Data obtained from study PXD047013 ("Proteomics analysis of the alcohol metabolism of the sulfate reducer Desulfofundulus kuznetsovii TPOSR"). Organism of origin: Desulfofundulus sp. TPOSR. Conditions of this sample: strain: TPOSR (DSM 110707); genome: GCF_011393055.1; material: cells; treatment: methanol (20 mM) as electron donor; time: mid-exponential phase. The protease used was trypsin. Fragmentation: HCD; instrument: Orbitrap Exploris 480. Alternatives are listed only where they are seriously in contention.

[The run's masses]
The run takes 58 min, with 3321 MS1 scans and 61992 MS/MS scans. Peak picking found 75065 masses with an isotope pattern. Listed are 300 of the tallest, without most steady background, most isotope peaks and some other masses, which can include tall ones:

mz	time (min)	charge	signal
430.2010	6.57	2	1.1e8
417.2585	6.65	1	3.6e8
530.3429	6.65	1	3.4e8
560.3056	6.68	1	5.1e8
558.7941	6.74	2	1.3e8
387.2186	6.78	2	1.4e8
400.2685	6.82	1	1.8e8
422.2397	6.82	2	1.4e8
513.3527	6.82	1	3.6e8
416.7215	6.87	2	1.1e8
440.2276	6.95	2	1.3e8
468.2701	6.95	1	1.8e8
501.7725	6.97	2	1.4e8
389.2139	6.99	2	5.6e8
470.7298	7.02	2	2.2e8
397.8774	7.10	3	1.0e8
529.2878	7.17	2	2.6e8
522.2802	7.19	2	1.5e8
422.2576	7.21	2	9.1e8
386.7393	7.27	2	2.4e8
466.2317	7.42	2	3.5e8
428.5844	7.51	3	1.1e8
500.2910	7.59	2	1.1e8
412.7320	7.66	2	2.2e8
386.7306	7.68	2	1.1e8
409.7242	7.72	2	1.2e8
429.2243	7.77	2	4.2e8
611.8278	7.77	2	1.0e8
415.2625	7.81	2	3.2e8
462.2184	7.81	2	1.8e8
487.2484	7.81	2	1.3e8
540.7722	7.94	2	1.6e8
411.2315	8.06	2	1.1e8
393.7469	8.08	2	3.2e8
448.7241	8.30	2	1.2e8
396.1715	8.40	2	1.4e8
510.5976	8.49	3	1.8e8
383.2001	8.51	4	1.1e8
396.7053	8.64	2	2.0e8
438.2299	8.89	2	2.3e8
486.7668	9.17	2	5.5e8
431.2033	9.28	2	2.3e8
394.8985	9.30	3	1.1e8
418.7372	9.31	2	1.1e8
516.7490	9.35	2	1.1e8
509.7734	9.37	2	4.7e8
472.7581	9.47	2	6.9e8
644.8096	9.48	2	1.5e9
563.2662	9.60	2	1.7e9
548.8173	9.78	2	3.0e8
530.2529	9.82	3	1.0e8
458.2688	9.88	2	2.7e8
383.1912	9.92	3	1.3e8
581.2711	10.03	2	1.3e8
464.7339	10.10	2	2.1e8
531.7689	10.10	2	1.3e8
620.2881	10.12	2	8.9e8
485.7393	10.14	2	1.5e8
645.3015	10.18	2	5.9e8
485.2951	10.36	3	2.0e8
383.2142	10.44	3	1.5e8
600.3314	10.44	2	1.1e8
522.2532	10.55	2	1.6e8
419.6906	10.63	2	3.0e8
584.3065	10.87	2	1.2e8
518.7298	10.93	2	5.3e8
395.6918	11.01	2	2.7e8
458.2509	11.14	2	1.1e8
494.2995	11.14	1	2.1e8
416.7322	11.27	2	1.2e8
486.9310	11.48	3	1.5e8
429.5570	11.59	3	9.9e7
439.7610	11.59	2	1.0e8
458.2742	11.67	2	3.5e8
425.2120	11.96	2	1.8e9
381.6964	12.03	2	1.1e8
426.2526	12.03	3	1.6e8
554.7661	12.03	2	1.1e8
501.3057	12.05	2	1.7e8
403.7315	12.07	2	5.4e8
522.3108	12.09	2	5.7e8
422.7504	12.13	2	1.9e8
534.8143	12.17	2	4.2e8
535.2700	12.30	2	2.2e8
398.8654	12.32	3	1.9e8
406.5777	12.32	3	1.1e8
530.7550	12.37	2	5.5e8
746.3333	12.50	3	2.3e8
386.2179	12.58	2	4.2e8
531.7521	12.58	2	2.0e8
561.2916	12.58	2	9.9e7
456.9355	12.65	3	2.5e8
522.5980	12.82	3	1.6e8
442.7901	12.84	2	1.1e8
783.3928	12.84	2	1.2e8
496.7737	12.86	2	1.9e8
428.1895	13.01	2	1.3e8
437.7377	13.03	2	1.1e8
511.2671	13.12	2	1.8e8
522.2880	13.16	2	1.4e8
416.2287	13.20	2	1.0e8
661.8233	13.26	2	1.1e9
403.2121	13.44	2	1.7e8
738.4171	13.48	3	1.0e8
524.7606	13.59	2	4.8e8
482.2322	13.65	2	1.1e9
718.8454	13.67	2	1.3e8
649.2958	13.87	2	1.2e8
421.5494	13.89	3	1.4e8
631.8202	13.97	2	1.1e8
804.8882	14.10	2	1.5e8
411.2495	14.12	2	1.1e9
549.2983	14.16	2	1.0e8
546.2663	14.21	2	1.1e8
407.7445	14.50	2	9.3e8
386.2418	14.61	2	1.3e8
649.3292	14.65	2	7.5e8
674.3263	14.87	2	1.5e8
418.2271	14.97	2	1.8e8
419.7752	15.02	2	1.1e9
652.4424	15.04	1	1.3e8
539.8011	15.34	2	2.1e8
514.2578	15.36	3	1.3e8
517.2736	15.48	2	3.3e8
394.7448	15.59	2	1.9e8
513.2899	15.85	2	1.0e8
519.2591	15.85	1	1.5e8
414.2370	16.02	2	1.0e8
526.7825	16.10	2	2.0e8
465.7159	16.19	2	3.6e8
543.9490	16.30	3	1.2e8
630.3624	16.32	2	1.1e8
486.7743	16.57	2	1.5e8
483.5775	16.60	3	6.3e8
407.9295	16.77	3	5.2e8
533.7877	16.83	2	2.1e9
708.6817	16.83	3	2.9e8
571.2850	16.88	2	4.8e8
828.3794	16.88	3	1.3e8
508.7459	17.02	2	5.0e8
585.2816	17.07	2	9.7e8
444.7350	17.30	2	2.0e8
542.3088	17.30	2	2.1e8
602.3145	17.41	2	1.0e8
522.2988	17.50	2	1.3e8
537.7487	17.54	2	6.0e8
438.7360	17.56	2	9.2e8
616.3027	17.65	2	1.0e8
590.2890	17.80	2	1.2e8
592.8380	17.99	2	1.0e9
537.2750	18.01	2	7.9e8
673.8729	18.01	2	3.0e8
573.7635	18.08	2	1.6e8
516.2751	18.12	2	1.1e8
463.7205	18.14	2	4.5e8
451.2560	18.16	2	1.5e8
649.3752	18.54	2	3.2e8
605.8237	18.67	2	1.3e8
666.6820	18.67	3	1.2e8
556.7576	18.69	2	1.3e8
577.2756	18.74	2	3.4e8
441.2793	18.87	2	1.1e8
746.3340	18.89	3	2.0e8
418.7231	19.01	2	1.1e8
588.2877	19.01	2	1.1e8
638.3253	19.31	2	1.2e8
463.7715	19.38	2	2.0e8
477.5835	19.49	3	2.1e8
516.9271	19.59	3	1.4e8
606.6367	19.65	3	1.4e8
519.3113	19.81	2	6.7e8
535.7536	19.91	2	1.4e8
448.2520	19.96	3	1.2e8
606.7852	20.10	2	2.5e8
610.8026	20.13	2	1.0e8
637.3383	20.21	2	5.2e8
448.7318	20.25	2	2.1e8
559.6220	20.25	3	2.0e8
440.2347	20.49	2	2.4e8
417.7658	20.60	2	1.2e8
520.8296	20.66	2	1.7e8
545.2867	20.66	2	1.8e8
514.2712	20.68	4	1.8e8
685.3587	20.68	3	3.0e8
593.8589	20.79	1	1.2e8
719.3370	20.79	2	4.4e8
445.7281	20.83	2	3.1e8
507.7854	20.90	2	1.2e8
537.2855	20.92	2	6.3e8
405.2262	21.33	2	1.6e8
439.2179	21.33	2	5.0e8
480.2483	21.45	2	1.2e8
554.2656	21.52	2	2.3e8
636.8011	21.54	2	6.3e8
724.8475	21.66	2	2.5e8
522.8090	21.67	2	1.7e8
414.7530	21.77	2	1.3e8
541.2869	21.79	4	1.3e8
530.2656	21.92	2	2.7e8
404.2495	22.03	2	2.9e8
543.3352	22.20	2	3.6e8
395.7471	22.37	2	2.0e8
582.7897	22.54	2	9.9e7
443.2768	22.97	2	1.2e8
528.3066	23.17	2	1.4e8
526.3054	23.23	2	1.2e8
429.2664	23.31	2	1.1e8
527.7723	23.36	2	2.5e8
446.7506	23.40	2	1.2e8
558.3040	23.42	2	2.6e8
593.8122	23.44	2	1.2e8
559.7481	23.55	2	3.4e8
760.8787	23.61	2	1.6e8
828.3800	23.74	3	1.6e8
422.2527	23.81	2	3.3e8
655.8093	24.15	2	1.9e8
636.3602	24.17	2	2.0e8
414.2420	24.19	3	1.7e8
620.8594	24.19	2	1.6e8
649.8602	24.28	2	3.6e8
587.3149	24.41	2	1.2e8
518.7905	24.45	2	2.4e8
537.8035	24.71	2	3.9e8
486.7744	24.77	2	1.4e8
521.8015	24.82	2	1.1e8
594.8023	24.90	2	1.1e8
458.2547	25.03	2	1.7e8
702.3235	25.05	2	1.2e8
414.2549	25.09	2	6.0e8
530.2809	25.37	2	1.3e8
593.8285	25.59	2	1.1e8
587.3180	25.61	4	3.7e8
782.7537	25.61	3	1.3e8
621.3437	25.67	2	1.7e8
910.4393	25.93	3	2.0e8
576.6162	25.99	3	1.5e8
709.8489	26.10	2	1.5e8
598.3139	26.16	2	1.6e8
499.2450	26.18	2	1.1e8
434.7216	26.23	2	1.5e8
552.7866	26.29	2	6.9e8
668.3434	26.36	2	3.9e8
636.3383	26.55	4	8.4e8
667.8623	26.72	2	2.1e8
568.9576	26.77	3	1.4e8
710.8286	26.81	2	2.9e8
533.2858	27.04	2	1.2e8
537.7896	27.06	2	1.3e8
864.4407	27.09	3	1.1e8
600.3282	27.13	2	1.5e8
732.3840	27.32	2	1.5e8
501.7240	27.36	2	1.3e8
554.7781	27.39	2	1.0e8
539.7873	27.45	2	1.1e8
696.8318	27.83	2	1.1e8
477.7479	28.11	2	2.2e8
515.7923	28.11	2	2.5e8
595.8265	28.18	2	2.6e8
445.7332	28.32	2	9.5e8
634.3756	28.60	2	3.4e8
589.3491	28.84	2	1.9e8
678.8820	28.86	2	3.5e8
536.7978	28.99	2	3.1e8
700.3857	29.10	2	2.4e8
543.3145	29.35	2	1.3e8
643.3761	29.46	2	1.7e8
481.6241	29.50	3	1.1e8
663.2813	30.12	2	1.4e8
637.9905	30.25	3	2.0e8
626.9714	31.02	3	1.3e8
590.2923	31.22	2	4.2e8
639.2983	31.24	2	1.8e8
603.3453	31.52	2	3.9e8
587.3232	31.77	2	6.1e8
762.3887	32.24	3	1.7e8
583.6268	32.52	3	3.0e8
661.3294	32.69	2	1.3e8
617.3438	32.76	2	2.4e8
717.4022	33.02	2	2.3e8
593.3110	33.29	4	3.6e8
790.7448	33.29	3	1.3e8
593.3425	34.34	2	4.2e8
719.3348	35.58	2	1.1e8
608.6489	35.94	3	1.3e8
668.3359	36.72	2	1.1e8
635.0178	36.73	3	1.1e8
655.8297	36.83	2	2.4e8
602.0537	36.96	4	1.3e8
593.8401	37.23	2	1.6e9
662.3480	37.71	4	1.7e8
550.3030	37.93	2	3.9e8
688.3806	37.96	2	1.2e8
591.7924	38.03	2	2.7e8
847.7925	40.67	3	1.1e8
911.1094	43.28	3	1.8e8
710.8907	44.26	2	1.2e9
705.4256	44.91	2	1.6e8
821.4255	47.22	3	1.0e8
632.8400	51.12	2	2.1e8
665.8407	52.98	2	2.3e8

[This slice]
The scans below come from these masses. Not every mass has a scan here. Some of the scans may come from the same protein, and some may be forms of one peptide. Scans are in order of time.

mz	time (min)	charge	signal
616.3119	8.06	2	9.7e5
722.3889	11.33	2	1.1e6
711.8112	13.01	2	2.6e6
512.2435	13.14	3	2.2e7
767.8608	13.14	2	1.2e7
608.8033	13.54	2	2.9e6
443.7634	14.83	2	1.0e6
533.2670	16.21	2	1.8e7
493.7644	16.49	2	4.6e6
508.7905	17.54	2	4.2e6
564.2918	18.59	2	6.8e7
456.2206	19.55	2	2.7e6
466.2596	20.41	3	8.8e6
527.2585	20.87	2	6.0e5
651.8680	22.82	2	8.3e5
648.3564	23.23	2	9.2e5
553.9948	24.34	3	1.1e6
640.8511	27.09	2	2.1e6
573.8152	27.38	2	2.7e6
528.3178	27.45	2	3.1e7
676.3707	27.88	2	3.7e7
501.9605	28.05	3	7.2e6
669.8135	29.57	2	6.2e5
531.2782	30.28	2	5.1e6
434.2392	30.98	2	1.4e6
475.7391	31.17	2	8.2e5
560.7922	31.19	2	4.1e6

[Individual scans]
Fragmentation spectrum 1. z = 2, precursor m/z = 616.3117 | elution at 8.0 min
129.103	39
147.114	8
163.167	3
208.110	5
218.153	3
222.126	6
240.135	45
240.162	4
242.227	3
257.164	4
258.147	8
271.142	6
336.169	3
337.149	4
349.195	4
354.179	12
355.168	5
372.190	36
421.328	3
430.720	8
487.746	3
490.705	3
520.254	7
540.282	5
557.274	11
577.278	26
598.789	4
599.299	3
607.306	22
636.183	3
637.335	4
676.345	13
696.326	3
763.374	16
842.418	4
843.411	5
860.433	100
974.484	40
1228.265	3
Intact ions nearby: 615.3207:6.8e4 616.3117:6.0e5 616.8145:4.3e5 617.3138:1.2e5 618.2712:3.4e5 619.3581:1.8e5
Likeliest peptide: EKNPSVGGNMAK
Est. probability: 99%
Explained peaks: y1-H2O at 129.103 | y1 at 147.114 | y2 at 218.153 | b2-H2O at 240.135 | b2 at 258.147 | y3 at 349.195 | b3-H2O at 354.179 | b3-NH3 at 355.168 | b3 at 372.190 | y9²⁺ at 430.720 | y10²⁺ at 487.746 | y5 at 520.254 | y6 at 577.278 | prec-H2O²⁺ at 607.306 | b6-H2O at 637.335 | y7 at 676.345 | y8 at 763.374 | y9-H2O at 842.418 | y9-NH3 at 843.411 | y9 at 860.433 | y10 at 974.484

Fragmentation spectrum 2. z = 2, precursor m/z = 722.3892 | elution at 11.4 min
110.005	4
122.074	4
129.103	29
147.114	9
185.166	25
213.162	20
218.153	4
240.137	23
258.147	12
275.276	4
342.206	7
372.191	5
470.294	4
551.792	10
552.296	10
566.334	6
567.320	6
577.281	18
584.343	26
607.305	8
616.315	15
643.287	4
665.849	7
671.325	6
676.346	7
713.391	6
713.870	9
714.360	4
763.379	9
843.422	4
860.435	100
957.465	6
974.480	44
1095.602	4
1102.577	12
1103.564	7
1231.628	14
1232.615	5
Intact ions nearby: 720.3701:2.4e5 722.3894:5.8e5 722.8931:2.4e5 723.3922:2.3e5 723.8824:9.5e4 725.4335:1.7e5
Relative to scan 1, the neutral mass is about 212.15 Da heavier. Recurring here: scan 1's y1, y2, y6, y7, y8, y9 and y10. Moved by the same mass: scan 1's b2 to 470.294 (b4 here), b3 to 584.343 (b5 here).
Likeliest peptide: LVEKNPSVGGNMAK
Est. probability: 99%
Explained peaks: y1-H2O at 129.103 | y1 at 147.114 | a2 at 185.166 | b2 at 213.162 | y2 at 218.153 | internal-EK-H2O at 240.137 | internal-EK at 258.147 | b3 at 342.206 | internal-EKN at 372.191 | b4 at 470.294 | y11²⁺ at 551.792 | y11²⁺ M+1 at 552.296 | b5-H2O at 566.334 | b5-NH3 at 567.320 | y6 at 577.281 | b5 at 584.343 | y12-H2O²⁺ at 607.305 | y12²⁺ at 616.315 | y13²⁺ at 665.849 | y7 at 676.346 | prec-H2O²⁺ at 713.391 | prec-NH3²⁺ at 713.870 | y8 at 763.379 | y9-NH3 at 843.422 | y9 at 860.435 | y10-NH3 at 957.465 | y10 at 974.480 | b11 at 1095.602 | y11 at 1102.577 | y12 at 1231.628

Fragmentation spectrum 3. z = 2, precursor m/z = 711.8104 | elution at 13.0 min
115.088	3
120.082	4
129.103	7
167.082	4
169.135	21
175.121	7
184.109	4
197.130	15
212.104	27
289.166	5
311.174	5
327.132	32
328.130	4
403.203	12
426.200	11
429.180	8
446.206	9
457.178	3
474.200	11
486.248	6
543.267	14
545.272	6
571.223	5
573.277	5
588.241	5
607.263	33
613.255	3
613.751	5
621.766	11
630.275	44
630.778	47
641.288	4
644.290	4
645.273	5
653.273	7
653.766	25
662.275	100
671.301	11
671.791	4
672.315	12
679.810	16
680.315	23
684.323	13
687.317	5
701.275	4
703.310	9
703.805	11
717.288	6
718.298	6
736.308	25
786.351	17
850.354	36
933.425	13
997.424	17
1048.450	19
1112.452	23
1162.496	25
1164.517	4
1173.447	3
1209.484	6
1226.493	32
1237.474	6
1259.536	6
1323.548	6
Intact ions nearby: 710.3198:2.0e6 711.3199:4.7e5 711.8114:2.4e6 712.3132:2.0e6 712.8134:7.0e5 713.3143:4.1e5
Likeliest peptide: VPNDFNEGM[Oxidation]NNR
Est. probability: 99%
Explained peaks: Imm-F at 120.082 | a2 at 169.135 | y1 at 175.121 | internal-PN-CO at 184.109 | b2 at 197.130 | internal-PN at 212.104 | y2 at 289.166 | b3 at 311.174 | internal-PND at 327.132 | y3 at 403.203 | b4 at 426.200 | internal-PNDF at 474.200 | y4-CH4SO at 486.248 | y5-CH4SO at 543.267 | a5 at 545.272 | b5 at 573.277 | internal-PNDFN at 588.241 | y5 at 607.263 | y10²⁺ at 613.751 | y11-CH4SO²⁺ at 630.275 | y11-CH4SO²⁺ M+1 at 630.778 | y11-H2O²⁺ at 653.273 | y11-NH3²⁺ at 653.766 | y11²⁺ at 662.275 | y6-CH4SO at 672.315 | prec-CH4SO²⁺ at 679.810 | prec-CH4SO²⁺ M+1 at 680.315 | b6 at 687.317 | prec-NH3²⁺ at 703.310 | prec-NH3²⁺ M+1 at 703.805 | internal-PNDFNE at 717.288 | y6-H2O at 718.298 | y6 at 736.308 | y7-CH4SO at 786.351 | y7 at 850.354 | y8-CH4SO at 933.425 | y8 at 997.424 | y9-CH4SO at 1048.450 | y9 at 1112.452 | y10-CH4SO at 1162.496 | y10-NH3 at 1209.484 | y10 at 1226.493 | y11 at 1323.548

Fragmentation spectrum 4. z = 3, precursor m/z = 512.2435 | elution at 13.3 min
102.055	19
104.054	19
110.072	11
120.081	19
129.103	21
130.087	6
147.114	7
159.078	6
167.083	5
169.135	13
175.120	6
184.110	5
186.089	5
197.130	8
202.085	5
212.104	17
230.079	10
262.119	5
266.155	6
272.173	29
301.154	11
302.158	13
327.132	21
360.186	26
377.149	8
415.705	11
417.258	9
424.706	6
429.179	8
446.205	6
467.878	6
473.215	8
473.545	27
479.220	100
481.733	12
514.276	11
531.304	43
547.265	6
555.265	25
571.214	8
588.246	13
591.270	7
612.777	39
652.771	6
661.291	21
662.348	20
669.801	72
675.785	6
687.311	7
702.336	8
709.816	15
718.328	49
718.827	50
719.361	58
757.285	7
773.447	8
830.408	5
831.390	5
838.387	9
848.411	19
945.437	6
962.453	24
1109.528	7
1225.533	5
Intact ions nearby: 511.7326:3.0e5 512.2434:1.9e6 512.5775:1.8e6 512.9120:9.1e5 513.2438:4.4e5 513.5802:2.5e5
Compared with scan 3, this peptide measures about 112.10 Da heavier. Shared peaks include scan 3's b2 and b6. Moved by the same mass, divided by the ion's charge: that scan's y5 to 719.361 (y6 here), y6 to 848.411 (y7 here), y7 to 962.453 (y8 here), y8 to 1109.528 (y9 here), y10²⁺ to 669.801 (y11²⁺ here).
Likeliest peptide: VPNDFNEGMNNRK
Est. probability: 99%
Explained peaks: Imm-E at 102.055 | Imm-M at 104.054 | Imm-F at 120.081 | y1-H2O at 129.103 | y1-NH3 at 130.087 | y1 at 147.114 | a2 at 169.135 | internal-PN-CO at 184.110 | b2 at 197.130 | internal-ND-CO at 202.085 | internal-PN at 212.104 | internal-ND at 230.079 | internal-FN at 262.119 | y4²⁺ at 266.155 | internal-PND at 327.132 | y6²⁺ at 360.186 | internal-NDF at 377.149 | y7-H2O²⁺ at 415.705 | y3 at 417.258 | y7²⁺ at 424.706 | y8-NH3²⁺ at 473.215 | y12³⁺ at 479.220 | y8²⁺ at 481.733 | y4-NH3 at 514.276 | y4 at 531.304 | y9²⁺ at 555.265 | internal-PNDFN at 588.246 | y10²⁺ at 612.777 | y11-NH3²⁺ at 661.291 | y5 at 662.348 | y11²⁺ at 669.801 | b6 at 687.311 | y6-NH3 at 702.336 | y12-NH3²⁺ at 709.816 | y12²⁺ at 718.328 | y12²⁺ M+1 at 718.827 | y6 at 719.361 | y7-H2O at 830.408 | y7-NH3 at 831.390 | y7 at 848.411 | y8-NH3 at 945.437 | y8 at 962.453 | y9 at 1109.528

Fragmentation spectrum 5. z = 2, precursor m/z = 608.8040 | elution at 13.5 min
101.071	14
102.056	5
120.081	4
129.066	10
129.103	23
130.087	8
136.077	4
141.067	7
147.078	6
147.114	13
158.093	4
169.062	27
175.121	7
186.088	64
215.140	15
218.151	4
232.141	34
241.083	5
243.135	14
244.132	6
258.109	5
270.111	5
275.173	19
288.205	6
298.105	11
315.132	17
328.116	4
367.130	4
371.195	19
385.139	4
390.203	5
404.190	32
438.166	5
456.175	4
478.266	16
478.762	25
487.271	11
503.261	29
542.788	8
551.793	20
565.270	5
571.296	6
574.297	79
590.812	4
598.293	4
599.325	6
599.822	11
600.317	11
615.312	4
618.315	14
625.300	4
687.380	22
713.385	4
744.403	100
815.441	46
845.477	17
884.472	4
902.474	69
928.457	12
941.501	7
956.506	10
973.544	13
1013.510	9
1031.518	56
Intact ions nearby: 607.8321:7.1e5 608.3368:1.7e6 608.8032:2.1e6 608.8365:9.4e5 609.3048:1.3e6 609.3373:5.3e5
Likeliest peptide: GQESAGIAVGDGR
Est. probability: 99%
Explained peaks: Imm-Q at 101.071 | Imm-E at 102.056 | internal-AG at 129.066 | a2 at 158.093 | b2-NH3 at 169.062 | y1 at 175.121 | b2 at 186.088 | y2 at 232.141 | internal-QE at 258.109 | b3-NH3 at 298.105 | b3 at 315.132 | b4-NH3 at 385.139 | y4 at 404.190 | b5-NH3 at 456.175 | y5 at 503.261 | y6 at 574.297 | b7-H2O at 625.300 | y7 at 687.380 | y8 at 744.403 | y9 at 815.441 | y10 at 902.474 | y11-H2O at 1013.510 | y11 at 1031.518

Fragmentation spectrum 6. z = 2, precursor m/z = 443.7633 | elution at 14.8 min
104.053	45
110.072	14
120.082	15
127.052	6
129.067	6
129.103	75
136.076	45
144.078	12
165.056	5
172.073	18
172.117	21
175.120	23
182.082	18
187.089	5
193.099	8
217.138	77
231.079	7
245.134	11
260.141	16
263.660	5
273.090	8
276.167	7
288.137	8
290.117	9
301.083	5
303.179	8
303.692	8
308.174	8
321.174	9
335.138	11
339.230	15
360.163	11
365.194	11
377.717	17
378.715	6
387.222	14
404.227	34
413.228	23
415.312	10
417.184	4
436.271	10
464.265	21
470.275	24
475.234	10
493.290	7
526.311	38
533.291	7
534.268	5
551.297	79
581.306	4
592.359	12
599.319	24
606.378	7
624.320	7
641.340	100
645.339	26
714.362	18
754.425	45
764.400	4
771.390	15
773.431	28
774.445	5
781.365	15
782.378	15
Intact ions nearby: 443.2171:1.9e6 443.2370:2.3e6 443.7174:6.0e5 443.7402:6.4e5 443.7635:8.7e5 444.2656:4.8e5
Likeliest peptide: not identified

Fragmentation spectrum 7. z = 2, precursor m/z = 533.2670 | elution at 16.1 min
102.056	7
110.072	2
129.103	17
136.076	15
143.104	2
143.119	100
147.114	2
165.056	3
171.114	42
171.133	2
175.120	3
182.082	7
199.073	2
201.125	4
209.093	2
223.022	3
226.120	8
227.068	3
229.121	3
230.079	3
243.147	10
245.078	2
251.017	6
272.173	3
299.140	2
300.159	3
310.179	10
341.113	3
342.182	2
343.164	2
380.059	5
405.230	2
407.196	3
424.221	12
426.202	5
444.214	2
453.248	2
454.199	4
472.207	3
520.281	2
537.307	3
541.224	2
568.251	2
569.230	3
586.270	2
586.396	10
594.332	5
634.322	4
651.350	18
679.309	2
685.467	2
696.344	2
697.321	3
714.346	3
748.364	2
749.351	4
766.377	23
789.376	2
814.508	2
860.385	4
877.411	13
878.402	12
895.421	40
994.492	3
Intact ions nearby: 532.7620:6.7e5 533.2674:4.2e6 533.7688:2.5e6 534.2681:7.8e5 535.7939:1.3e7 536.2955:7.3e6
Likeliest peptide: AVEDGGLNKY
Est. probability: 99%
Explained peaks: Imm-E at 102.056 | Imm-Y at 136.076 | a2 at 143.119 | b2 at 171.114 | y1 at 182.082 | internal-VE-CO at 201.125 | internal-ED-H2O at 227.068 | internal-VE at 229.121 | internal-DGG at 230.079 | internal-NK at 243.147 | internal-ED at 245.078 | b3 at 300.159 | y2 at 310.179 | internal-GGLN at 342.182 | internal-DGGL at 343.164 | y3-NH3 at 407.196 | y3 at 424.221 | a5 at 444.214 | b5-H2O at 454.199 | b5 at 472.207 | y4-NH3 at 520.281 | y4 at 537.307 | y5 at 594.332 | y6-NH3 at 634.322 | y6 at 651.350 | y7-H2O at 748.364 | y7-NH3 at 749.351 | y7 at 766.377 | y8-H2O at 877.411 | y8-NH3 at 878.402 | y8 at 895.421 | y9 at 994.492

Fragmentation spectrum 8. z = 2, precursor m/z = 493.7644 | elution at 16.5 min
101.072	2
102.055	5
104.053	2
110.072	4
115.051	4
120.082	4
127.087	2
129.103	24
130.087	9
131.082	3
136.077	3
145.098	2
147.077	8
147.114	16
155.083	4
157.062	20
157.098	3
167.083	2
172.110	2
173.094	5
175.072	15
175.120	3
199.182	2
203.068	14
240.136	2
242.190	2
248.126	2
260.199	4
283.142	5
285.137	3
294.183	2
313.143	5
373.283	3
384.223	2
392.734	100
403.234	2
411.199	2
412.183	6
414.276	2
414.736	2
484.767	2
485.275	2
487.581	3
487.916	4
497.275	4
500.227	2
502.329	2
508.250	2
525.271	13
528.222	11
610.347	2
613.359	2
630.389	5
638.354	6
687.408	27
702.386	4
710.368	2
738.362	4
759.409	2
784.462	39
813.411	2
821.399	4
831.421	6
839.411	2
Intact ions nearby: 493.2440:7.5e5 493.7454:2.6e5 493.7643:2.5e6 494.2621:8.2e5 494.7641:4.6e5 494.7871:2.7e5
Likeliest peptide: SDPGQELIK
Est. probability: 99%
Explained peaks: Imm-Q at 101.072 | Imm-E at 102.055 | internal-PG-CO at 127.087 | y1-H2O at 129.103 | y1-NH3 at 130.087 | y1 at 147.114 | internal-PG at 155.083 | a2 at 175.072 | b2 at 203.068 | y2-H2O at 242.190 | y2 at 260.199 | internal-PGQ at 283.142 | y3 at 373.283 | y7-NH3²⁺ at 384.223 | y7²⁺ at 392.734 | internal-PGQE at 412.183 | y4 at 502.329 | internal-PGQEL at 525.271 | y5-NH3 at 613.359 | y5 at 630.389 | internal-PGQELI at 638.354 | y6 at 687.408 | y7 at 784.462

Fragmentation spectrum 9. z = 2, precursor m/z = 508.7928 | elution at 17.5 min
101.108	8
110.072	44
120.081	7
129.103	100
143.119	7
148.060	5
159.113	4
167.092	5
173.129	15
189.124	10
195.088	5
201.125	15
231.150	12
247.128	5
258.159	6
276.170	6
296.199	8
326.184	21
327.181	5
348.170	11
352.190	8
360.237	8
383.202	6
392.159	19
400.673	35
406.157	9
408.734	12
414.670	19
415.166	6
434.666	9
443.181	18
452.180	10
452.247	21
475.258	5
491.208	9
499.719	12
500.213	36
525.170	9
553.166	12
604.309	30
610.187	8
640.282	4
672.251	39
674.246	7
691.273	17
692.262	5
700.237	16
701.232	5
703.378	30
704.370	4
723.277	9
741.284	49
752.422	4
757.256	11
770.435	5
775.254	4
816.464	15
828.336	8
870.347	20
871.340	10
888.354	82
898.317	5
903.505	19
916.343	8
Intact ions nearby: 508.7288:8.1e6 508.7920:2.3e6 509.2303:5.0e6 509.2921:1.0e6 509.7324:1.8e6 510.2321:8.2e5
Likeliest peptide: ISLVEDKGR
Est. probability: 99%
Explained peaks: Imm-K at 101.108 | a2 at 173.129 | b2 at 201.125 | b3-H2O at 296.199 | y6²⁺ at 352.190 | y3 at 360.237 | y7²⁺ at 408.734 | y8²⁺ at 452.247 | y4 at 475.258 | y5 at 604.309 | y6 at 703.378 | y7 at 816.464 | y8 at 903.505

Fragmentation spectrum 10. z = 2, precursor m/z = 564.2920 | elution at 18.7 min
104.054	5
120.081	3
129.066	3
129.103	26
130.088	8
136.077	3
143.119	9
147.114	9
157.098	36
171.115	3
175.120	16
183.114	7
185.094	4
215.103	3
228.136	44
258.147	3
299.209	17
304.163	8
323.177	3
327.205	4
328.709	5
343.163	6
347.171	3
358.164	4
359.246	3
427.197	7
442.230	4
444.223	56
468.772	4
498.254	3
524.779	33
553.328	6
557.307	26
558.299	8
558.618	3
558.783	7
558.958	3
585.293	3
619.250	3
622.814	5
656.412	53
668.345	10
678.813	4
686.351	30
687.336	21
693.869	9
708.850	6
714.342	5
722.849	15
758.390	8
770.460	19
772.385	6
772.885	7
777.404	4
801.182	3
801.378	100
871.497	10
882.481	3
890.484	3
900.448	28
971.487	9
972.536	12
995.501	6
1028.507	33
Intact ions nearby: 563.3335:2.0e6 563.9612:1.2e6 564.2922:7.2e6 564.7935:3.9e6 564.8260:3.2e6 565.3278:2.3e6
Likeliest peptide: VGAVDELPGDR
Est. probability: 99%
Explained peaks: internal-GA at 129.066 | a2 at 129.103 | internal-AV-CO at 143.119 | b2 at 157.098 | internal-AV at 171.115 | y1 at 175.120 | internal-VD at 215.103 | b3 at 228.136 | a4 at 299.209 | b4 at 327.205 | internal-GAVD at 343.163 | y3 at 347.171 | internal-DEL at 358.164 | y4-NH3 at 427.197 | b5 at 442.230 | y4 at 444.223 | y5 at 557.307 | y6-H2O at 668.345 | y6 at 686.351 | y7 at 801.378 | y8 at 900.448 | y9 at 971.487 | y10 at 1028.507

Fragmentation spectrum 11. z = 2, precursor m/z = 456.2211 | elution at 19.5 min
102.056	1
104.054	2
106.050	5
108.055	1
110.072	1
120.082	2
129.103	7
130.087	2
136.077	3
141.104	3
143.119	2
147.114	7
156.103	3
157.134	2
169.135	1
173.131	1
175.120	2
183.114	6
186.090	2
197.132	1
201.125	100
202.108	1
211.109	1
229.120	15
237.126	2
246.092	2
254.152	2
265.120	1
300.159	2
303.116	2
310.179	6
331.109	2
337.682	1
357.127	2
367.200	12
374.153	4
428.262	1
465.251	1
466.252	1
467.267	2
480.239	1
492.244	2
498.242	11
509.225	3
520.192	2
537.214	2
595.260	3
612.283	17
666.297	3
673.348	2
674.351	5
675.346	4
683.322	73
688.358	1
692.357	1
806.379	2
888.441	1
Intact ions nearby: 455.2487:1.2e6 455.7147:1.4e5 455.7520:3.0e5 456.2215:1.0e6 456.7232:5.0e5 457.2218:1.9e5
Likeliest peptide: DLANMGYK
Est. probability: 99%
Explained peaks: Imm-M at 104.054 | y1-H2O at 129.103 | y1-NH3 at 130.087 | Imm-Y at 136.077 | y1 at 147.114 | internal-AN at 186.090 | a2 at 201.125 | b2-H2O at 211.109 | b2 at 229.120 | internal-NM at 246.092 | b3 at 300.159 | internal-NMG at 303.116 | y2 at 310.179 | y3 at 367.200 | internal-ANMG at 374.153 | y4 at 498.242 | y5-NH3 at 595.260 | y5 at 612.283 | y6-NH3 at 666.297 | y6 at 683.322

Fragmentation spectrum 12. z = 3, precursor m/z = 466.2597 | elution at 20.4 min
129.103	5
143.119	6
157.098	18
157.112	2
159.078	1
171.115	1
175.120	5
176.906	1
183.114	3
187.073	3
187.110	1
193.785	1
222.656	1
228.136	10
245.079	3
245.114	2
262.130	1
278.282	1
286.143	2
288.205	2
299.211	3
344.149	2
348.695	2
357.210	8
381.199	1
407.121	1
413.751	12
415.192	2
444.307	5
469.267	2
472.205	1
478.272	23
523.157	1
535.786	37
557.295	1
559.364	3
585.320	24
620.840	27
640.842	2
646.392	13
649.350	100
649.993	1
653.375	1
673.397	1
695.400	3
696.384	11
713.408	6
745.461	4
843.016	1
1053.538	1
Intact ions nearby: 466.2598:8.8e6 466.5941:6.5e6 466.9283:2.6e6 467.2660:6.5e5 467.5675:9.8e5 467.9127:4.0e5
Relative to scan 10, this peptide measures about 269.19 Da heavier. Shared peaks include scan 10's b2, b3 and y1. Moved by the same mass: that scan's y4 to 713.408 (y6 here).
Likeliest peptide: VGAVDELPGDRLR
Est. probability: 99%
Explained peaks: a2 at 129.103 | internal-AV-CO at 143.119 | b2 at 157.098 | internal-AV at 171.115 | y1 at 175.120 | y3²⁺ at 222.656 | b3 at 228.136 | internal-DE at 245.079 | internal-AVD at 286.143 | y2 at 288.205 | internal-VDE at 344.149 | y6-NH3²⁺ at 348.695 | y6²⁺ at 357.210 | y7²⁺ at 413.751 | y3 at 444.307 | y8-H2O²⁺ at 469.267 | y8²⁺ at 478.272 | y9²⁺ at 535.786 | y10²⁺ at 585.320 | y11²⁺ at 620.840 | y12-NH3²⁺ at 640.842 | y12²⁺ at 649.350 | y6-H2O at 695.400 | y6-NH3 at 696.384 | y6 at 713.408 | y9-NH3 at 1053.538

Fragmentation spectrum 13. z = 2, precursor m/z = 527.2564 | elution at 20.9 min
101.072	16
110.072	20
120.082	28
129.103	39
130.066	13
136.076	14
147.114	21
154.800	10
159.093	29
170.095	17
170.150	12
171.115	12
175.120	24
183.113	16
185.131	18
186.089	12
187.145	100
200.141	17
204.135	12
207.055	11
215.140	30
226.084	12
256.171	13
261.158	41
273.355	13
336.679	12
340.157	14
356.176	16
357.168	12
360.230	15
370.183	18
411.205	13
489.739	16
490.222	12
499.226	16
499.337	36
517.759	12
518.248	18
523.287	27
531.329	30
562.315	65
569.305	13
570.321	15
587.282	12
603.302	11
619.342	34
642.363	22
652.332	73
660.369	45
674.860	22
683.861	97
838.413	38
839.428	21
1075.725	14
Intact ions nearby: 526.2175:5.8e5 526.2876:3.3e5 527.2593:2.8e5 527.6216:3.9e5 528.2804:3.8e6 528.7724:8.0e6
Likeliest peptide: GGTWEYVGGK
Est. probability: 99%
Explained peaks: y1-H2O at 129.103 | Imm-Y at 136.076 | y1 at 147.114 | Imm-W at 159.093 | y2 at 204.135 | y3 at 261.158 | y4 at 360.230 | y9-H2O²⁺ at 489.739 | prec-H2O²⁺ at 518.248 | y5 at 523.287 | y6 at 652.332 | y7 at 838.413

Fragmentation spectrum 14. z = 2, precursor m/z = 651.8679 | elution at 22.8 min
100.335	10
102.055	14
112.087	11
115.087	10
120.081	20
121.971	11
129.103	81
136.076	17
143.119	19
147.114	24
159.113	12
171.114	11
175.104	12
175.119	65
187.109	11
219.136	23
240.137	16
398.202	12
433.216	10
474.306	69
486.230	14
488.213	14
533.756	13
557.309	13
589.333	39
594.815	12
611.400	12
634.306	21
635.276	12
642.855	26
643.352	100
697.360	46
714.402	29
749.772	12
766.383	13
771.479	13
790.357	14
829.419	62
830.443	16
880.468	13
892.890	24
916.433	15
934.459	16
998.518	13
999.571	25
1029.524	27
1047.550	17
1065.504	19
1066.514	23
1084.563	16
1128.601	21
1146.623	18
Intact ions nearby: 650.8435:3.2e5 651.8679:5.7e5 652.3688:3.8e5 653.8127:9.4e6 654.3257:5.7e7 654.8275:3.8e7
Likeliest peptide: RVIMVDDSLVR
Est. probability: 99%
Explained peaks: Imm-R-NH3 at 112.087 | y1 at 175.119 | y4 at 474.306 | y5 at 589.333 | prec-H2O²⁺ at 642.855 | prec-NH3²⁺ at 643.352 | b6-NH3 at 697.360 | b6 at 714.402 | b7 at 829.419 | y8 at 934.459 | b9 at 1029.524 | y9 at 1047.550 | b10 at 1128.601 | y10 at 1146.623

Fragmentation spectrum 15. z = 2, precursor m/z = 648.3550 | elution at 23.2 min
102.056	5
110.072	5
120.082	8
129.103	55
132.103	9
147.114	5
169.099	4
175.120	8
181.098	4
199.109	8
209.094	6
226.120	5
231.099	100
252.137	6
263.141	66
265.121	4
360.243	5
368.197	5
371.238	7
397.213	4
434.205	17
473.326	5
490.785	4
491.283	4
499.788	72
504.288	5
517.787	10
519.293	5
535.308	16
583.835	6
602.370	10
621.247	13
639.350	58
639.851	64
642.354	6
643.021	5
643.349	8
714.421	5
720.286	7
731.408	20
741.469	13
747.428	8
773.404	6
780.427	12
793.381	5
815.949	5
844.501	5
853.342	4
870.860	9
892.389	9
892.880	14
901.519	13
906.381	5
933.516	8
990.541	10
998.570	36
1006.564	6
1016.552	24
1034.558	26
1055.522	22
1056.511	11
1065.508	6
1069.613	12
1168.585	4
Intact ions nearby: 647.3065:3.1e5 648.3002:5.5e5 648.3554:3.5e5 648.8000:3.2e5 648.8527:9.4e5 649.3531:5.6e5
Likeliest peptide: EPAPGLEELGRK
Est. probability: 99%
Explained peaks: a1 at 102.056 | y1-H2O at 129.103 | y1 at 147.114 | a2 at 199.109 | b2-H2O at 209.094 | internal-APG at 226.120 | y3 at 360.243 | internal-PGLE at 397.213 | b5-H2O at 434.205 | y4 at 473.326 | y9-H2O²⁺ at 490.785 | y9-NH3²⁺ at 491.283 | y9²⁺ at 499.788 | y10²⁺ at 535.308 | y11²⁺ at 583.835 | y5 at 602.370 | prec-H2O²⁺ at 639.350 | prec-NH3²⁺ at 639.851 | y6 at 731.408 | y7 at 844.501 | y8 at 901.519 | y9 at 998.570 | y10 at 1069.613

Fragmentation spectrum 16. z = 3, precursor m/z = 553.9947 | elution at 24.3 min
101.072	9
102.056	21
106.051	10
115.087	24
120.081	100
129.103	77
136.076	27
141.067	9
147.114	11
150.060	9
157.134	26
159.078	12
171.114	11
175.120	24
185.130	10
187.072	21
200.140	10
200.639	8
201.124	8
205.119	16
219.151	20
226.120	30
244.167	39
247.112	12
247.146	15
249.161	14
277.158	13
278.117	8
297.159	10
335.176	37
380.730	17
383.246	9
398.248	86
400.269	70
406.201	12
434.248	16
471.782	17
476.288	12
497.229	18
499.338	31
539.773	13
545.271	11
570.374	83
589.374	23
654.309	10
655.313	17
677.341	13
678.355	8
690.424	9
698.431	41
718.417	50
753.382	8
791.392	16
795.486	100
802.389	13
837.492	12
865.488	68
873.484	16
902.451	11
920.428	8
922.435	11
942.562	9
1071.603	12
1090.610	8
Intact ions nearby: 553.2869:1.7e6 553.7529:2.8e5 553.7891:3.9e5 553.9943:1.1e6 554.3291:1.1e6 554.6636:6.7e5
Likeliest peptide: KAIYIEFPQAVPKR
Est. probability: 99%
Explained peaks: Imm-Q at 101.072 | Imm-E at 102.056 | Imm-F at 120.081 | Imm-Y at 136.076 | internal-AI-CO at 157.134 | internal-AV at 171.114 | y1 at 175.120 | internal-AI at 185.130 | b2 at 200.140 | y3²⁺ at 200.639 | internal-PQ at 226.120 | internal-IY-CO at 249.161 | internal-IY at 277.158 | internal-PQA at 297.159 | y3-NH3 at 383.246 | y7²⁺ at 398.248 | y3 at 400.269 | internal-YIE at 406.201 | y8²⁺ at 471.782 | b4 at 476.288 | y4 at 499.338 | y5 at 570.374 | b5 at 589.374 | a6 at 690.424 | y6 at 698.431 | b6 at 718.417 | y7 at 795.486 | a7 at 837.492 | b7 at 865.488 | y8 at 942.562 | y9 at 1071.603 | b9 at 1090.610

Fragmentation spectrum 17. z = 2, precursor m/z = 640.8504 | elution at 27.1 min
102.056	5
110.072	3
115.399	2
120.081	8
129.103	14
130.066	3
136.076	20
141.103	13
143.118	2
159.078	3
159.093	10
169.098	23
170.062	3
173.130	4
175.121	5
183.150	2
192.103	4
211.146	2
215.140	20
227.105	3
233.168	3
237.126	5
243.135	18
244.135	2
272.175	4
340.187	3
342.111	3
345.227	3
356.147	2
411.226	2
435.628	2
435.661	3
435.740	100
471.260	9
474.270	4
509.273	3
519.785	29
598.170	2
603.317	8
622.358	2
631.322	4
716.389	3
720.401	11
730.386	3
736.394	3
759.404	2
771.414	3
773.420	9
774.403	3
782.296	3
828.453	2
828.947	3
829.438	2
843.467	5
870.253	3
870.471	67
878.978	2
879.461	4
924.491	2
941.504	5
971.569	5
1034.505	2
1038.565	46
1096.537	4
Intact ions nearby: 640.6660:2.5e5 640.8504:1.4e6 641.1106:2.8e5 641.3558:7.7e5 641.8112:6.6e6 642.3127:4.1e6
Likeliest peptide: IEPAPGLEELGR
Est. probability: 99%
Explained peaks: Imm-E at 102.056 | internal-PA-CO at 141.103 | internal-PA at 169.098 | y1 at 175.121 | a2 at 215.140 | internal-EP at 227.105 | b2 at 243.135 | b3 at 340.187 | y3 at 345.227 | b4 at 411.226 | y8²⁺ at 435.740 | y9²⁺ at 471.260 | y4 at 474.270 | y10²⁺ at 519.785 | y5 at 603.317 | y7 at 773.420 | y8 at 870.471 | y9-NH3 at 924.491 | y9 at 941.504 | y10 at 1038.565

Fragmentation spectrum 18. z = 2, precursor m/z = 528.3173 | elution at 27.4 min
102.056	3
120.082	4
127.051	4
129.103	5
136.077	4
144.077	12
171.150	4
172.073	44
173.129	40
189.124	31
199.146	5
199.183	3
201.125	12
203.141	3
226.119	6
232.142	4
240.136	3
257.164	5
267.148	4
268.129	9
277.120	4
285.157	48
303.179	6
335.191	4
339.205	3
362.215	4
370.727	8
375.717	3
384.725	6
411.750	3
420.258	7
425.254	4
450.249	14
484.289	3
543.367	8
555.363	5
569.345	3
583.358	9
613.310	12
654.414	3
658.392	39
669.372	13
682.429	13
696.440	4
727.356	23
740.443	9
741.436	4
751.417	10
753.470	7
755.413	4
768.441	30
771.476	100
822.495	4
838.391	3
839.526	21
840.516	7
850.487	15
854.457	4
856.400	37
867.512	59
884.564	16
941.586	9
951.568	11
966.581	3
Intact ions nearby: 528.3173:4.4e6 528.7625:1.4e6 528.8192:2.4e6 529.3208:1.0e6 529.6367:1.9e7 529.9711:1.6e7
Likeliest peptide: NGLIDRVVVA
Est. probability: 99%
Explained peaks: a2 at 144.077 | internal-VV-CO at 171.150 | b2 at 172.073 | y2 at 189.124 | internal-VV at 199.146 | a3 at 257.164 | b3-H2O at 267.148 | b3-NH3 at 268.129 | b3 at 285.157 | b6²⁺ at 335.191 | b7-H2O²⁺ at 375.717 | b7²⁺ at 384.725 | b8-H2O²⁺ at 425.254 | internal-IDRV at 484.289 | y5 at 543.367 | y6 at 658.392 | b6 at 669.372 | a7 at 740.443 | b7-NH3 at 751.417 | y7-H2O at 753.470 | b7 at 768.441 | y7 at 771.476 | b8-NH3 at 850.487 | b8 at 867.512 | y8 at 884.564 | y9 at 941.586 | b9 at 966.581

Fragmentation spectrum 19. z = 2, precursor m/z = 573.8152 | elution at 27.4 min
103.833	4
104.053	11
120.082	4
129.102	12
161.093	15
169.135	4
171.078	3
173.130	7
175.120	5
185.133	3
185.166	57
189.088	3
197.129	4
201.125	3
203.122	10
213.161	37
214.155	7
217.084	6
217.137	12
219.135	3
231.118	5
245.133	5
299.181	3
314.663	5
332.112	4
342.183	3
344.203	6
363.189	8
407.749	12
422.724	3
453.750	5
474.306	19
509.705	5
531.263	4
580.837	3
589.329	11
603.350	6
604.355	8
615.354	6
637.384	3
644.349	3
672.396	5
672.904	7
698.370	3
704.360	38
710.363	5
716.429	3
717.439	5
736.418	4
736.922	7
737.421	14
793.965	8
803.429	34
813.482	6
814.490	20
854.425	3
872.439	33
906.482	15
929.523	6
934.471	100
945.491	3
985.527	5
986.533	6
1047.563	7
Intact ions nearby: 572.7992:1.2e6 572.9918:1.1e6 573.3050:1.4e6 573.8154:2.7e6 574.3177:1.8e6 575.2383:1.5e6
Compared with scan 14, this peptide measures about 156.11 Da lighter. Shared peaks include that scan's y1, y4, y5, y8 and y9.
Likeliest peptide: VIMVDDSLVR
Est. probability: 99%
Explained peaks: Imm-M at 104.053 | internal-SL-CO at 173.130 | y1 at 175.120 | a2 at 185.166 | internal-SL at 201.125 | internal-MV-CO at 203.122 | b2 at 213.161 | internal-IM-CO at 217.137 | internal-MV at 231.118 | internal-IM at 245.133 | b3 at 344.203 | y4 at 474.306 | y5 at 589.329 | y6 at 704.360 | y7 at 803.429 | y8 at 934.471 | y9 at 1047.563

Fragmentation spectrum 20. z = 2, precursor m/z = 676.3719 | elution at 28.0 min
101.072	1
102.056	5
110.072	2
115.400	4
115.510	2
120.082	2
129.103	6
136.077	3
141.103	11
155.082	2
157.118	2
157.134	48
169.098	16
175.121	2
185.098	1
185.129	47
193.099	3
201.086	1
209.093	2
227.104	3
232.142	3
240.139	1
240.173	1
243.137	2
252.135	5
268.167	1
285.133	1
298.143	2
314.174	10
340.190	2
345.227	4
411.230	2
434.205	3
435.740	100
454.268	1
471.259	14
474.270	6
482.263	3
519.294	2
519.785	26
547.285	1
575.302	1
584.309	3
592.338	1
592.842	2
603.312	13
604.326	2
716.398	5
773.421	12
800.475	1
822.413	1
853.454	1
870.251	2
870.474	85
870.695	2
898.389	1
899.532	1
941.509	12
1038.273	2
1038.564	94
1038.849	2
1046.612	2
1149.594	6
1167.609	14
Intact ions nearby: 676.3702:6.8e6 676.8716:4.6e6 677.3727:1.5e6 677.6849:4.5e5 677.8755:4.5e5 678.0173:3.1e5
Relative to scan 17, the neutral mass is about 71.04 Da heavier. The peaks in common include that scan's y5, y7, y8, y8²⁺, y9, y9²⁺, y10 and y10²⁺. Shifted by that mass: scan 17's b2 to 314.174 (b3 here), b3 to 411.230 (b4 here), b4 to 482.263 (b5 here).
Likeliest peptide: AIEPAPGLEELGR
Est. probability: 99%
Explained peaks: Imm-E at 102.056 | internal-PA-CO at 141.103 | internal-PG at 155.082 | a2 at 157.134 | internal-PA at 169.098 | y1 at 175.121 | b2 at 185.129 | internal-EP-H2O at 209.093 | internal-EP at 227.104 | y2 at 232.142 | internal-IE at 243.137 | internal-PGL at 268.167 | internal-EPA at 298.143 | b3 at 314.174 | internal-IEP at 340.190 | y3 at 345.227 | b4 at 411.230 | y8²⁺ at 435.740 | a5 at 454.268 | y9²⁺ at 471.259 | y4 at 474.270 | b5 at 482.263 | y10²⁺ at 519.785 | y11-H2O²⁺ at 575.302 | y11²⁺ at 584.309 | y5 at 603.312 | y6 at 716.398 | y7 at 773.421 | y8-NH3 at 853.454 | y8 at 870.474 | y9 at 941.509 | y10 at 1038.564 | y11-H2O at 1149.594 | y11 at 1167.609

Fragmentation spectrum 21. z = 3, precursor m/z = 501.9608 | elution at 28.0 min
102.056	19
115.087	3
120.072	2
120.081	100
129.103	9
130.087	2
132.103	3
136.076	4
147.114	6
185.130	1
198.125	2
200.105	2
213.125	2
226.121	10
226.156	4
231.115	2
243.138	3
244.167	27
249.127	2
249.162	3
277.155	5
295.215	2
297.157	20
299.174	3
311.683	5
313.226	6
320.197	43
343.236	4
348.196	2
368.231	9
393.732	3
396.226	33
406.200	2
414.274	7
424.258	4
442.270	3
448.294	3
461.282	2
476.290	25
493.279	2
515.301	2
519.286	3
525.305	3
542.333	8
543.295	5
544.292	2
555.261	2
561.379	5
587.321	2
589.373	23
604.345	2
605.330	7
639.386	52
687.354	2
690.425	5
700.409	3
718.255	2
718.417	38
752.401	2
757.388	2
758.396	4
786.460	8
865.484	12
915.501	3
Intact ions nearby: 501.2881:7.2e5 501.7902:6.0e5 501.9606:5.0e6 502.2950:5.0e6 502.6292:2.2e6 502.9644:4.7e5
Relative to scan 16, the neutral mass is about 156.10 Da lighter. The peaks in common include scan 16's b4, b5, b6 and b7. Moved by the same mass: that scan's y3 to 244.167 (y2 here), y4 to 343.236 (y3 here), y5 to 414.274 (y4 here), y6 to 542.333 (y5 here), y7 to 639.386 (y6 here).
Likeliest peptide: KAIYIEFPQAVPK
Est. probability: 99%
Explained peaks: Imm-E at 102.056 | Imm-F at 120.081 | y1-H2O at 129.103 | y1-NH3 at 130.087 | Imm-Y at 136.076 | y1 at 147.114 | internal-AI at 185.130 | internal-PQ-CO at 198.125 | internal-QA at 200.105 | internal-PQ at 226.121 | y2-H2O at 226.156 | internal-IE at 243.138 | y2 at 244.167 | internal-IY-CO at 249.162 | internal-IY at 277.155 | b3-H2O at 295.215 | internal-PQA at 297.157 | internal-QAV at 299.174 | y6-NH3²⁺ at 311.683 | b3 at 313.226 | y6²⁺ at 320.197 | y3 at 343.236 | internal-AIY at 348.196 | y7²⁺ at 393.732 | internal-PQAV at 396.226 | internal-YIE at 406.200 | y4 at 414.274 | a4 at 448.294 | internal-AIYI at 461.282 | b4 at 476.290 | internal-PQAVP at 493.279 | internal-IYIE at 519.286 | y5-NH3 at 525.305 | y5 at 542.333 | a5 at 561.379 | y10-H2O²⁺ at 587.321 | b5 at 589.373 | y6 at 639.386 | a6 at 690.425 | b6-H2O at 700.409 | b6 at 718.417 | y7 at 786.460 | b7 at 865.484 | y8 at 915.501

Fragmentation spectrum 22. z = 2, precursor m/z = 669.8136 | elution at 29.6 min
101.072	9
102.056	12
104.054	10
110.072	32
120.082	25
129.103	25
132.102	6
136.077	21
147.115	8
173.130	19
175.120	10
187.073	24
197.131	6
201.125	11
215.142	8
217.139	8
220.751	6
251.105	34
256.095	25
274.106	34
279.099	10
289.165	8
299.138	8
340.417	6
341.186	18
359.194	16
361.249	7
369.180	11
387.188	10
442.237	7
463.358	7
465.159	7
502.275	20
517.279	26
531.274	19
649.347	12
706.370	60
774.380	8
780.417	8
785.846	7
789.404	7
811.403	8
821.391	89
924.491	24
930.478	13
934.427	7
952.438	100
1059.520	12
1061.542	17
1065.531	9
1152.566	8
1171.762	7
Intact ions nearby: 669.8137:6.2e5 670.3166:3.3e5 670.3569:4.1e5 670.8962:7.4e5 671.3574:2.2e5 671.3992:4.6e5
Likeliest peptide: ADSLMDGFNVNR
Est. probability: 99%
Explained peaks: Imm-M at 104.054 | Imm-F at 120.082 | internal-SL-CO at 173.130 | y1 at 175.120 | b2 at 187.073 | internal-SL at 201.125 | b3-H2O at 256.095 | b3 at 274.106 | y2 at 289.165 | a4 at 359.194 | b4-H2O at 369.180 | b4 at 387.188 | y4 at 502.275 | y5 at 649.347 | y6 at 706.370 | y7 at 821.391 | y8-H2O at 934.427 | y8 at 952.438 | y9 at 1065.531 | y10 at 1152.566

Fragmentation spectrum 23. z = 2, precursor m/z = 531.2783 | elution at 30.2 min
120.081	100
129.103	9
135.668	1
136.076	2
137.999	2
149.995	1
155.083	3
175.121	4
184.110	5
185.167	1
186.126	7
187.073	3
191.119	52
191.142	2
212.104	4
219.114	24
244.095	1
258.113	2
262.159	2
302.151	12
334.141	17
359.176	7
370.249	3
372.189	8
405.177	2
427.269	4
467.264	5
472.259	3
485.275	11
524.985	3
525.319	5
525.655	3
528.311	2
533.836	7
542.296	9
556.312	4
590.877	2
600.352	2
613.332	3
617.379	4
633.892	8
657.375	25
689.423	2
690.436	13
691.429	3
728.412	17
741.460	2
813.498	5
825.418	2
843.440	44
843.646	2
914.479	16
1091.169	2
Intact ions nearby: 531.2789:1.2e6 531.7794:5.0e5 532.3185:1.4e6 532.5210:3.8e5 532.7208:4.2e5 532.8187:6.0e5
Likeliest peptide: FADAGKIGPW
Est. probability: 99%
Explained peaks: Imm-F at 120.081 | internal-GP at 155.083 | internal-GK at 186.126 | internal-AD at 187.073 | a2 at 191.119 | b2 at 219.114 | internal-DAG at 244.095 | y2 at 302.151 | b3 at 334.141 | y3 at 359.176 | internal-AGKI at 370.249 | b8-NH3²⁺ at 372.189 | b4 at 405.177 | y4 at 472.259 | y5 at 600.352 | y6 at 657.375 | y7 at 728.412 | y8 at 843.440 | y9 at 914.479

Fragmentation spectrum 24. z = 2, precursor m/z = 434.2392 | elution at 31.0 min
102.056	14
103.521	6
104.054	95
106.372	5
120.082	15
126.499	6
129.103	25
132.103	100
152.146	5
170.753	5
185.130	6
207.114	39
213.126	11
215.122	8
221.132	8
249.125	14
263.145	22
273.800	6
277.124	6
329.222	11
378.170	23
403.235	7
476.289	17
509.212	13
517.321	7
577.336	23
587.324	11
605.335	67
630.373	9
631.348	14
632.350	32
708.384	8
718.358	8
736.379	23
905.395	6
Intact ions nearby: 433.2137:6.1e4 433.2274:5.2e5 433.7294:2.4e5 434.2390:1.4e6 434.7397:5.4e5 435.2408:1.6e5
Likeliest peptide: KFTVEMI
Est. probability: 85%
Alternatives: something else (confidence 15%)
Explained peaks: Imm-E at 102.056 | Imm-M at 104.054 | Imm-F at 120.082 | y1 at 132.103 | internal-FT-CO at 221.132 | internal-FT at 249.125 | y2 at 263.145 | b4 at 476.289 | a5 at 577.336 | b5-H2O at 587.324 | b5 at 605.335 | a6 at 708.384 | b6-H2O at 718.358 | b6 at 736.379

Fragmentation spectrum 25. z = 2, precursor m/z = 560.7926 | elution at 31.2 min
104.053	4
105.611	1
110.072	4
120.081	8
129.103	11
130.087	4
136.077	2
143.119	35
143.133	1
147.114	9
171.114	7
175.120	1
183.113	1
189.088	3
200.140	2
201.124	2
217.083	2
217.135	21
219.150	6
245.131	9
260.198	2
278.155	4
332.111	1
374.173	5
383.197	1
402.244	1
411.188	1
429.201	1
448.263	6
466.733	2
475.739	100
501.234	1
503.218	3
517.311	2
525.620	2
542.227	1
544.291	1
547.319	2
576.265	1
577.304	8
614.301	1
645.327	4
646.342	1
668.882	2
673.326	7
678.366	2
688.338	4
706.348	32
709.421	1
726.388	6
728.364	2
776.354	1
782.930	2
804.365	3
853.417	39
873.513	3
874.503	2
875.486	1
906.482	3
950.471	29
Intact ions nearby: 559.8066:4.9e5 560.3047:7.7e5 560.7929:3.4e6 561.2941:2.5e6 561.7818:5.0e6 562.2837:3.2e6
Likeliest peptide: GIPFEEGLMK
Est. probability: 99%
Explained peaks: Imm-M at 104.053 | Imm-F at 120.081 | y1-H2O at 129.103 | y1-NH3 at 130.087 | a2 at 143.119 | y1 at 147.114 | b2 at 171.114 | internal-PF-CO at 217.135 | internal-PF at 245.131 | y2 at 278.155 | internal-PFE at 374.173 | internal-EEGL at 429.201 | y4 at 448.263 | y8-H2O²⁺ at 466.733 | y8²⁺ at 475.739 | internal-PFEE at 503.218 | y5 at 577.304 | a6 at 645.327 | b6 at 673.326 | y6-H2O at 688.338 | y6 at 706.348 | y7 at 853.417 | y8 at 950.471

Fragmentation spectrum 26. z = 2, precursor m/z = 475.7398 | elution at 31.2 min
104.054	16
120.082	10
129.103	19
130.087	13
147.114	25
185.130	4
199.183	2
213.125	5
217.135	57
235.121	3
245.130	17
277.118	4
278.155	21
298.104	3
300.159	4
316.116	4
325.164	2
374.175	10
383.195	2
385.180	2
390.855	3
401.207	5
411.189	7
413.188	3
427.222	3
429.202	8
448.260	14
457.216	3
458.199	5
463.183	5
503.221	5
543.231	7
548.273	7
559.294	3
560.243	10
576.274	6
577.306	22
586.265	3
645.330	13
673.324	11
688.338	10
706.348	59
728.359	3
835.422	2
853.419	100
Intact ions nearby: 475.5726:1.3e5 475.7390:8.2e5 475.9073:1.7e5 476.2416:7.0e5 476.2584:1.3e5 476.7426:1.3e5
Against scan 25, the neutral mass is about 170.11 Da lighter. Shared peaks include scan 25's y1, y2, y4, y5, y6 and y7. Shifted by that mass: that scan's b6 to 503.221 (b4 here).
Likeliest peptide: PFEEGLMK
Est. probability: 99%
Explained peaks: Imm-M at 104.054 | Imm-F at 120.082 | y1-H2O at 129.103 | y1-NH3 at 130.087 | y1 at 147.114 | a2 at 217.135 | b2 at 245.130 | internal-FE at 277.118 | y2 at 278.155 | internal-EEG-H2O at 298.104 | internal-EGL at 300.159 | internal-EEG at 316.116 | b3 at 374.175 | internal-EEGL at 429.202 | y4 at 448.260 | internal-FEEG at 463.183 | b4 at 503.221 | y5-H2O at 559.294 | b5 at 560.243 | y5 at 577.306 | a6 at 645.330 | b6 at 673.324 | y6-H2O at 688.338 | y6 at 706.348 | y7 at 853.419

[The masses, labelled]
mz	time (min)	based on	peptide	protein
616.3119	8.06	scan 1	EKNPSVGGNMAK	4Fe-4S dicluster domain-containing protein (A0A6N7ISM0)
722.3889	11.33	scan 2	LVEKNPSVGGNMAK	4Fe-4S dicluster domain-containing protein (A0A6N7ISM0)
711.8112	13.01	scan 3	VPNDFNEGM[Oxidation]NNR	4Fe-4S dicluster domain-containing protein (A0A6N7ISM0)
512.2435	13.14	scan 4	VPNDFNEGMNNRK	4Fe-4S dicluster domain-containing protein (A0A6N7ISM0)
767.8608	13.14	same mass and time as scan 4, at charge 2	VPNDFNEGMNNRK	4Fe-4S dicluster domain-containing protein (A0A6N7ISM0)
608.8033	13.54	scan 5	GQESAGIAVGDGR	purF
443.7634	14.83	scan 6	unknown	-
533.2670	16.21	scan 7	AVEDGGLNKY	4Fe-4S dicluster domain-containing protein (A0A6N7ISM0)
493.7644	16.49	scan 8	SDPGQELIK	4Fe-4S dicluster domain-containing protein (A0A6N7ISM0)
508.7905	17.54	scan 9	ISLVEDKGR	a variant or close relative of 4Fe-4S dicluster domain-containing protein (A0A6N7ISM0)
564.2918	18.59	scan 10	VGAVDELPGDR	4Fe-4S dicluster domain-containing protein (A0A6N7ISM0)
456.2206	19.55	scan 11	DLANMGYK	4Fe-4S dicluster domain-containing protein (A0A6N7ISM0)
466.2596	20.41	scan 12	VGAVDELPGDRLR	4Fe-4S dicluster domain-containing protein (A0A6N7ISM0)
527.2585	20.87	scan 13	GGTWEYVGGK	a variant or close relative of S-layer homology domain-containing protein (A0A1M6LQ64)
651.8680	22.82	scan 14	RVIMVDDSLVR	purF
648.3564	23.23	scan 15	EPAPGLEELGRK	4Fe-4S dicluster domain-containing protein (A0A6N7ISM0)
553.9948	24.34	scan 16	KAIYIEFPQAVPKR	4Fe-4S dicluster domain-containing protein (A0A6N7ISM0)
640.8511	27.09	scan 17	IEPAPGLEELGR	4Fe-4S dicluster domain-containing protein (A0A6N7ISM0)
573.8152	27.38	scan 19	VIMVDDSLVR	purF
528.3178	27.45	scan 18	NGLIDRVVVA	4Fe-4S dicluster domain-containing protein (A0A6N7ISM0)
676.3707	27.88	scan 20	AIEPAPGLEELGR	4Fe-4S dicluster domain-containing protein (A0A6N7ISM0)
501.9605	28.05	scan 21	KAIYIEFPQAVPK	4Fe-4S dicluster domain-containing protein (A0A6N7ISM0)
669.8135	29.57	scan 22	ADSLMDGFNVNR	purF
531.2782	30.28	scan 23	FADAGKIGPW	S-layer homology domain-containing protein (A0A1M6LQ64)
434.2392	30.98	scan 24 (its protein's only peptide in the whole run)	KFTVEMI	2Fe-2S iron-sulfur cluster binding domain-containing protein (A0A6N7IMA9) (rests on one peptide)
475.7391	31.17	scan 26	PFEEGLMK	purF
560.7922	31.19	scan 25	GIPFEEGLMK	a variant or close relative of purF

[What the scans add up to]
- Scans 1, 2, 3, 4, 7, 8, 9, 10, 11, 12, 15, 16, 17, 18, 20 and 21: 16 peptides of 4Fe-4S dicluster domain-containing protein (GFC01_12465, A0A6N7ISM0, Desulfofundulus thermobenzoicus) or of its close relatives.
- Scans 5, 14, 19, 22, 25 and 26: 6 peptides of Amidophosphoribosyltransferase (purF, A0A1M6IVF5, Desulfofundulus thermosubterraneus) or of its close relatives.
- Scans 13 and 23: 2 peptides of S-layer homology domain-containing protein (SAMN02745219_03213, A0A1M6LQ64, Desulfofundulus thermosubterraneus) or of its close relatives.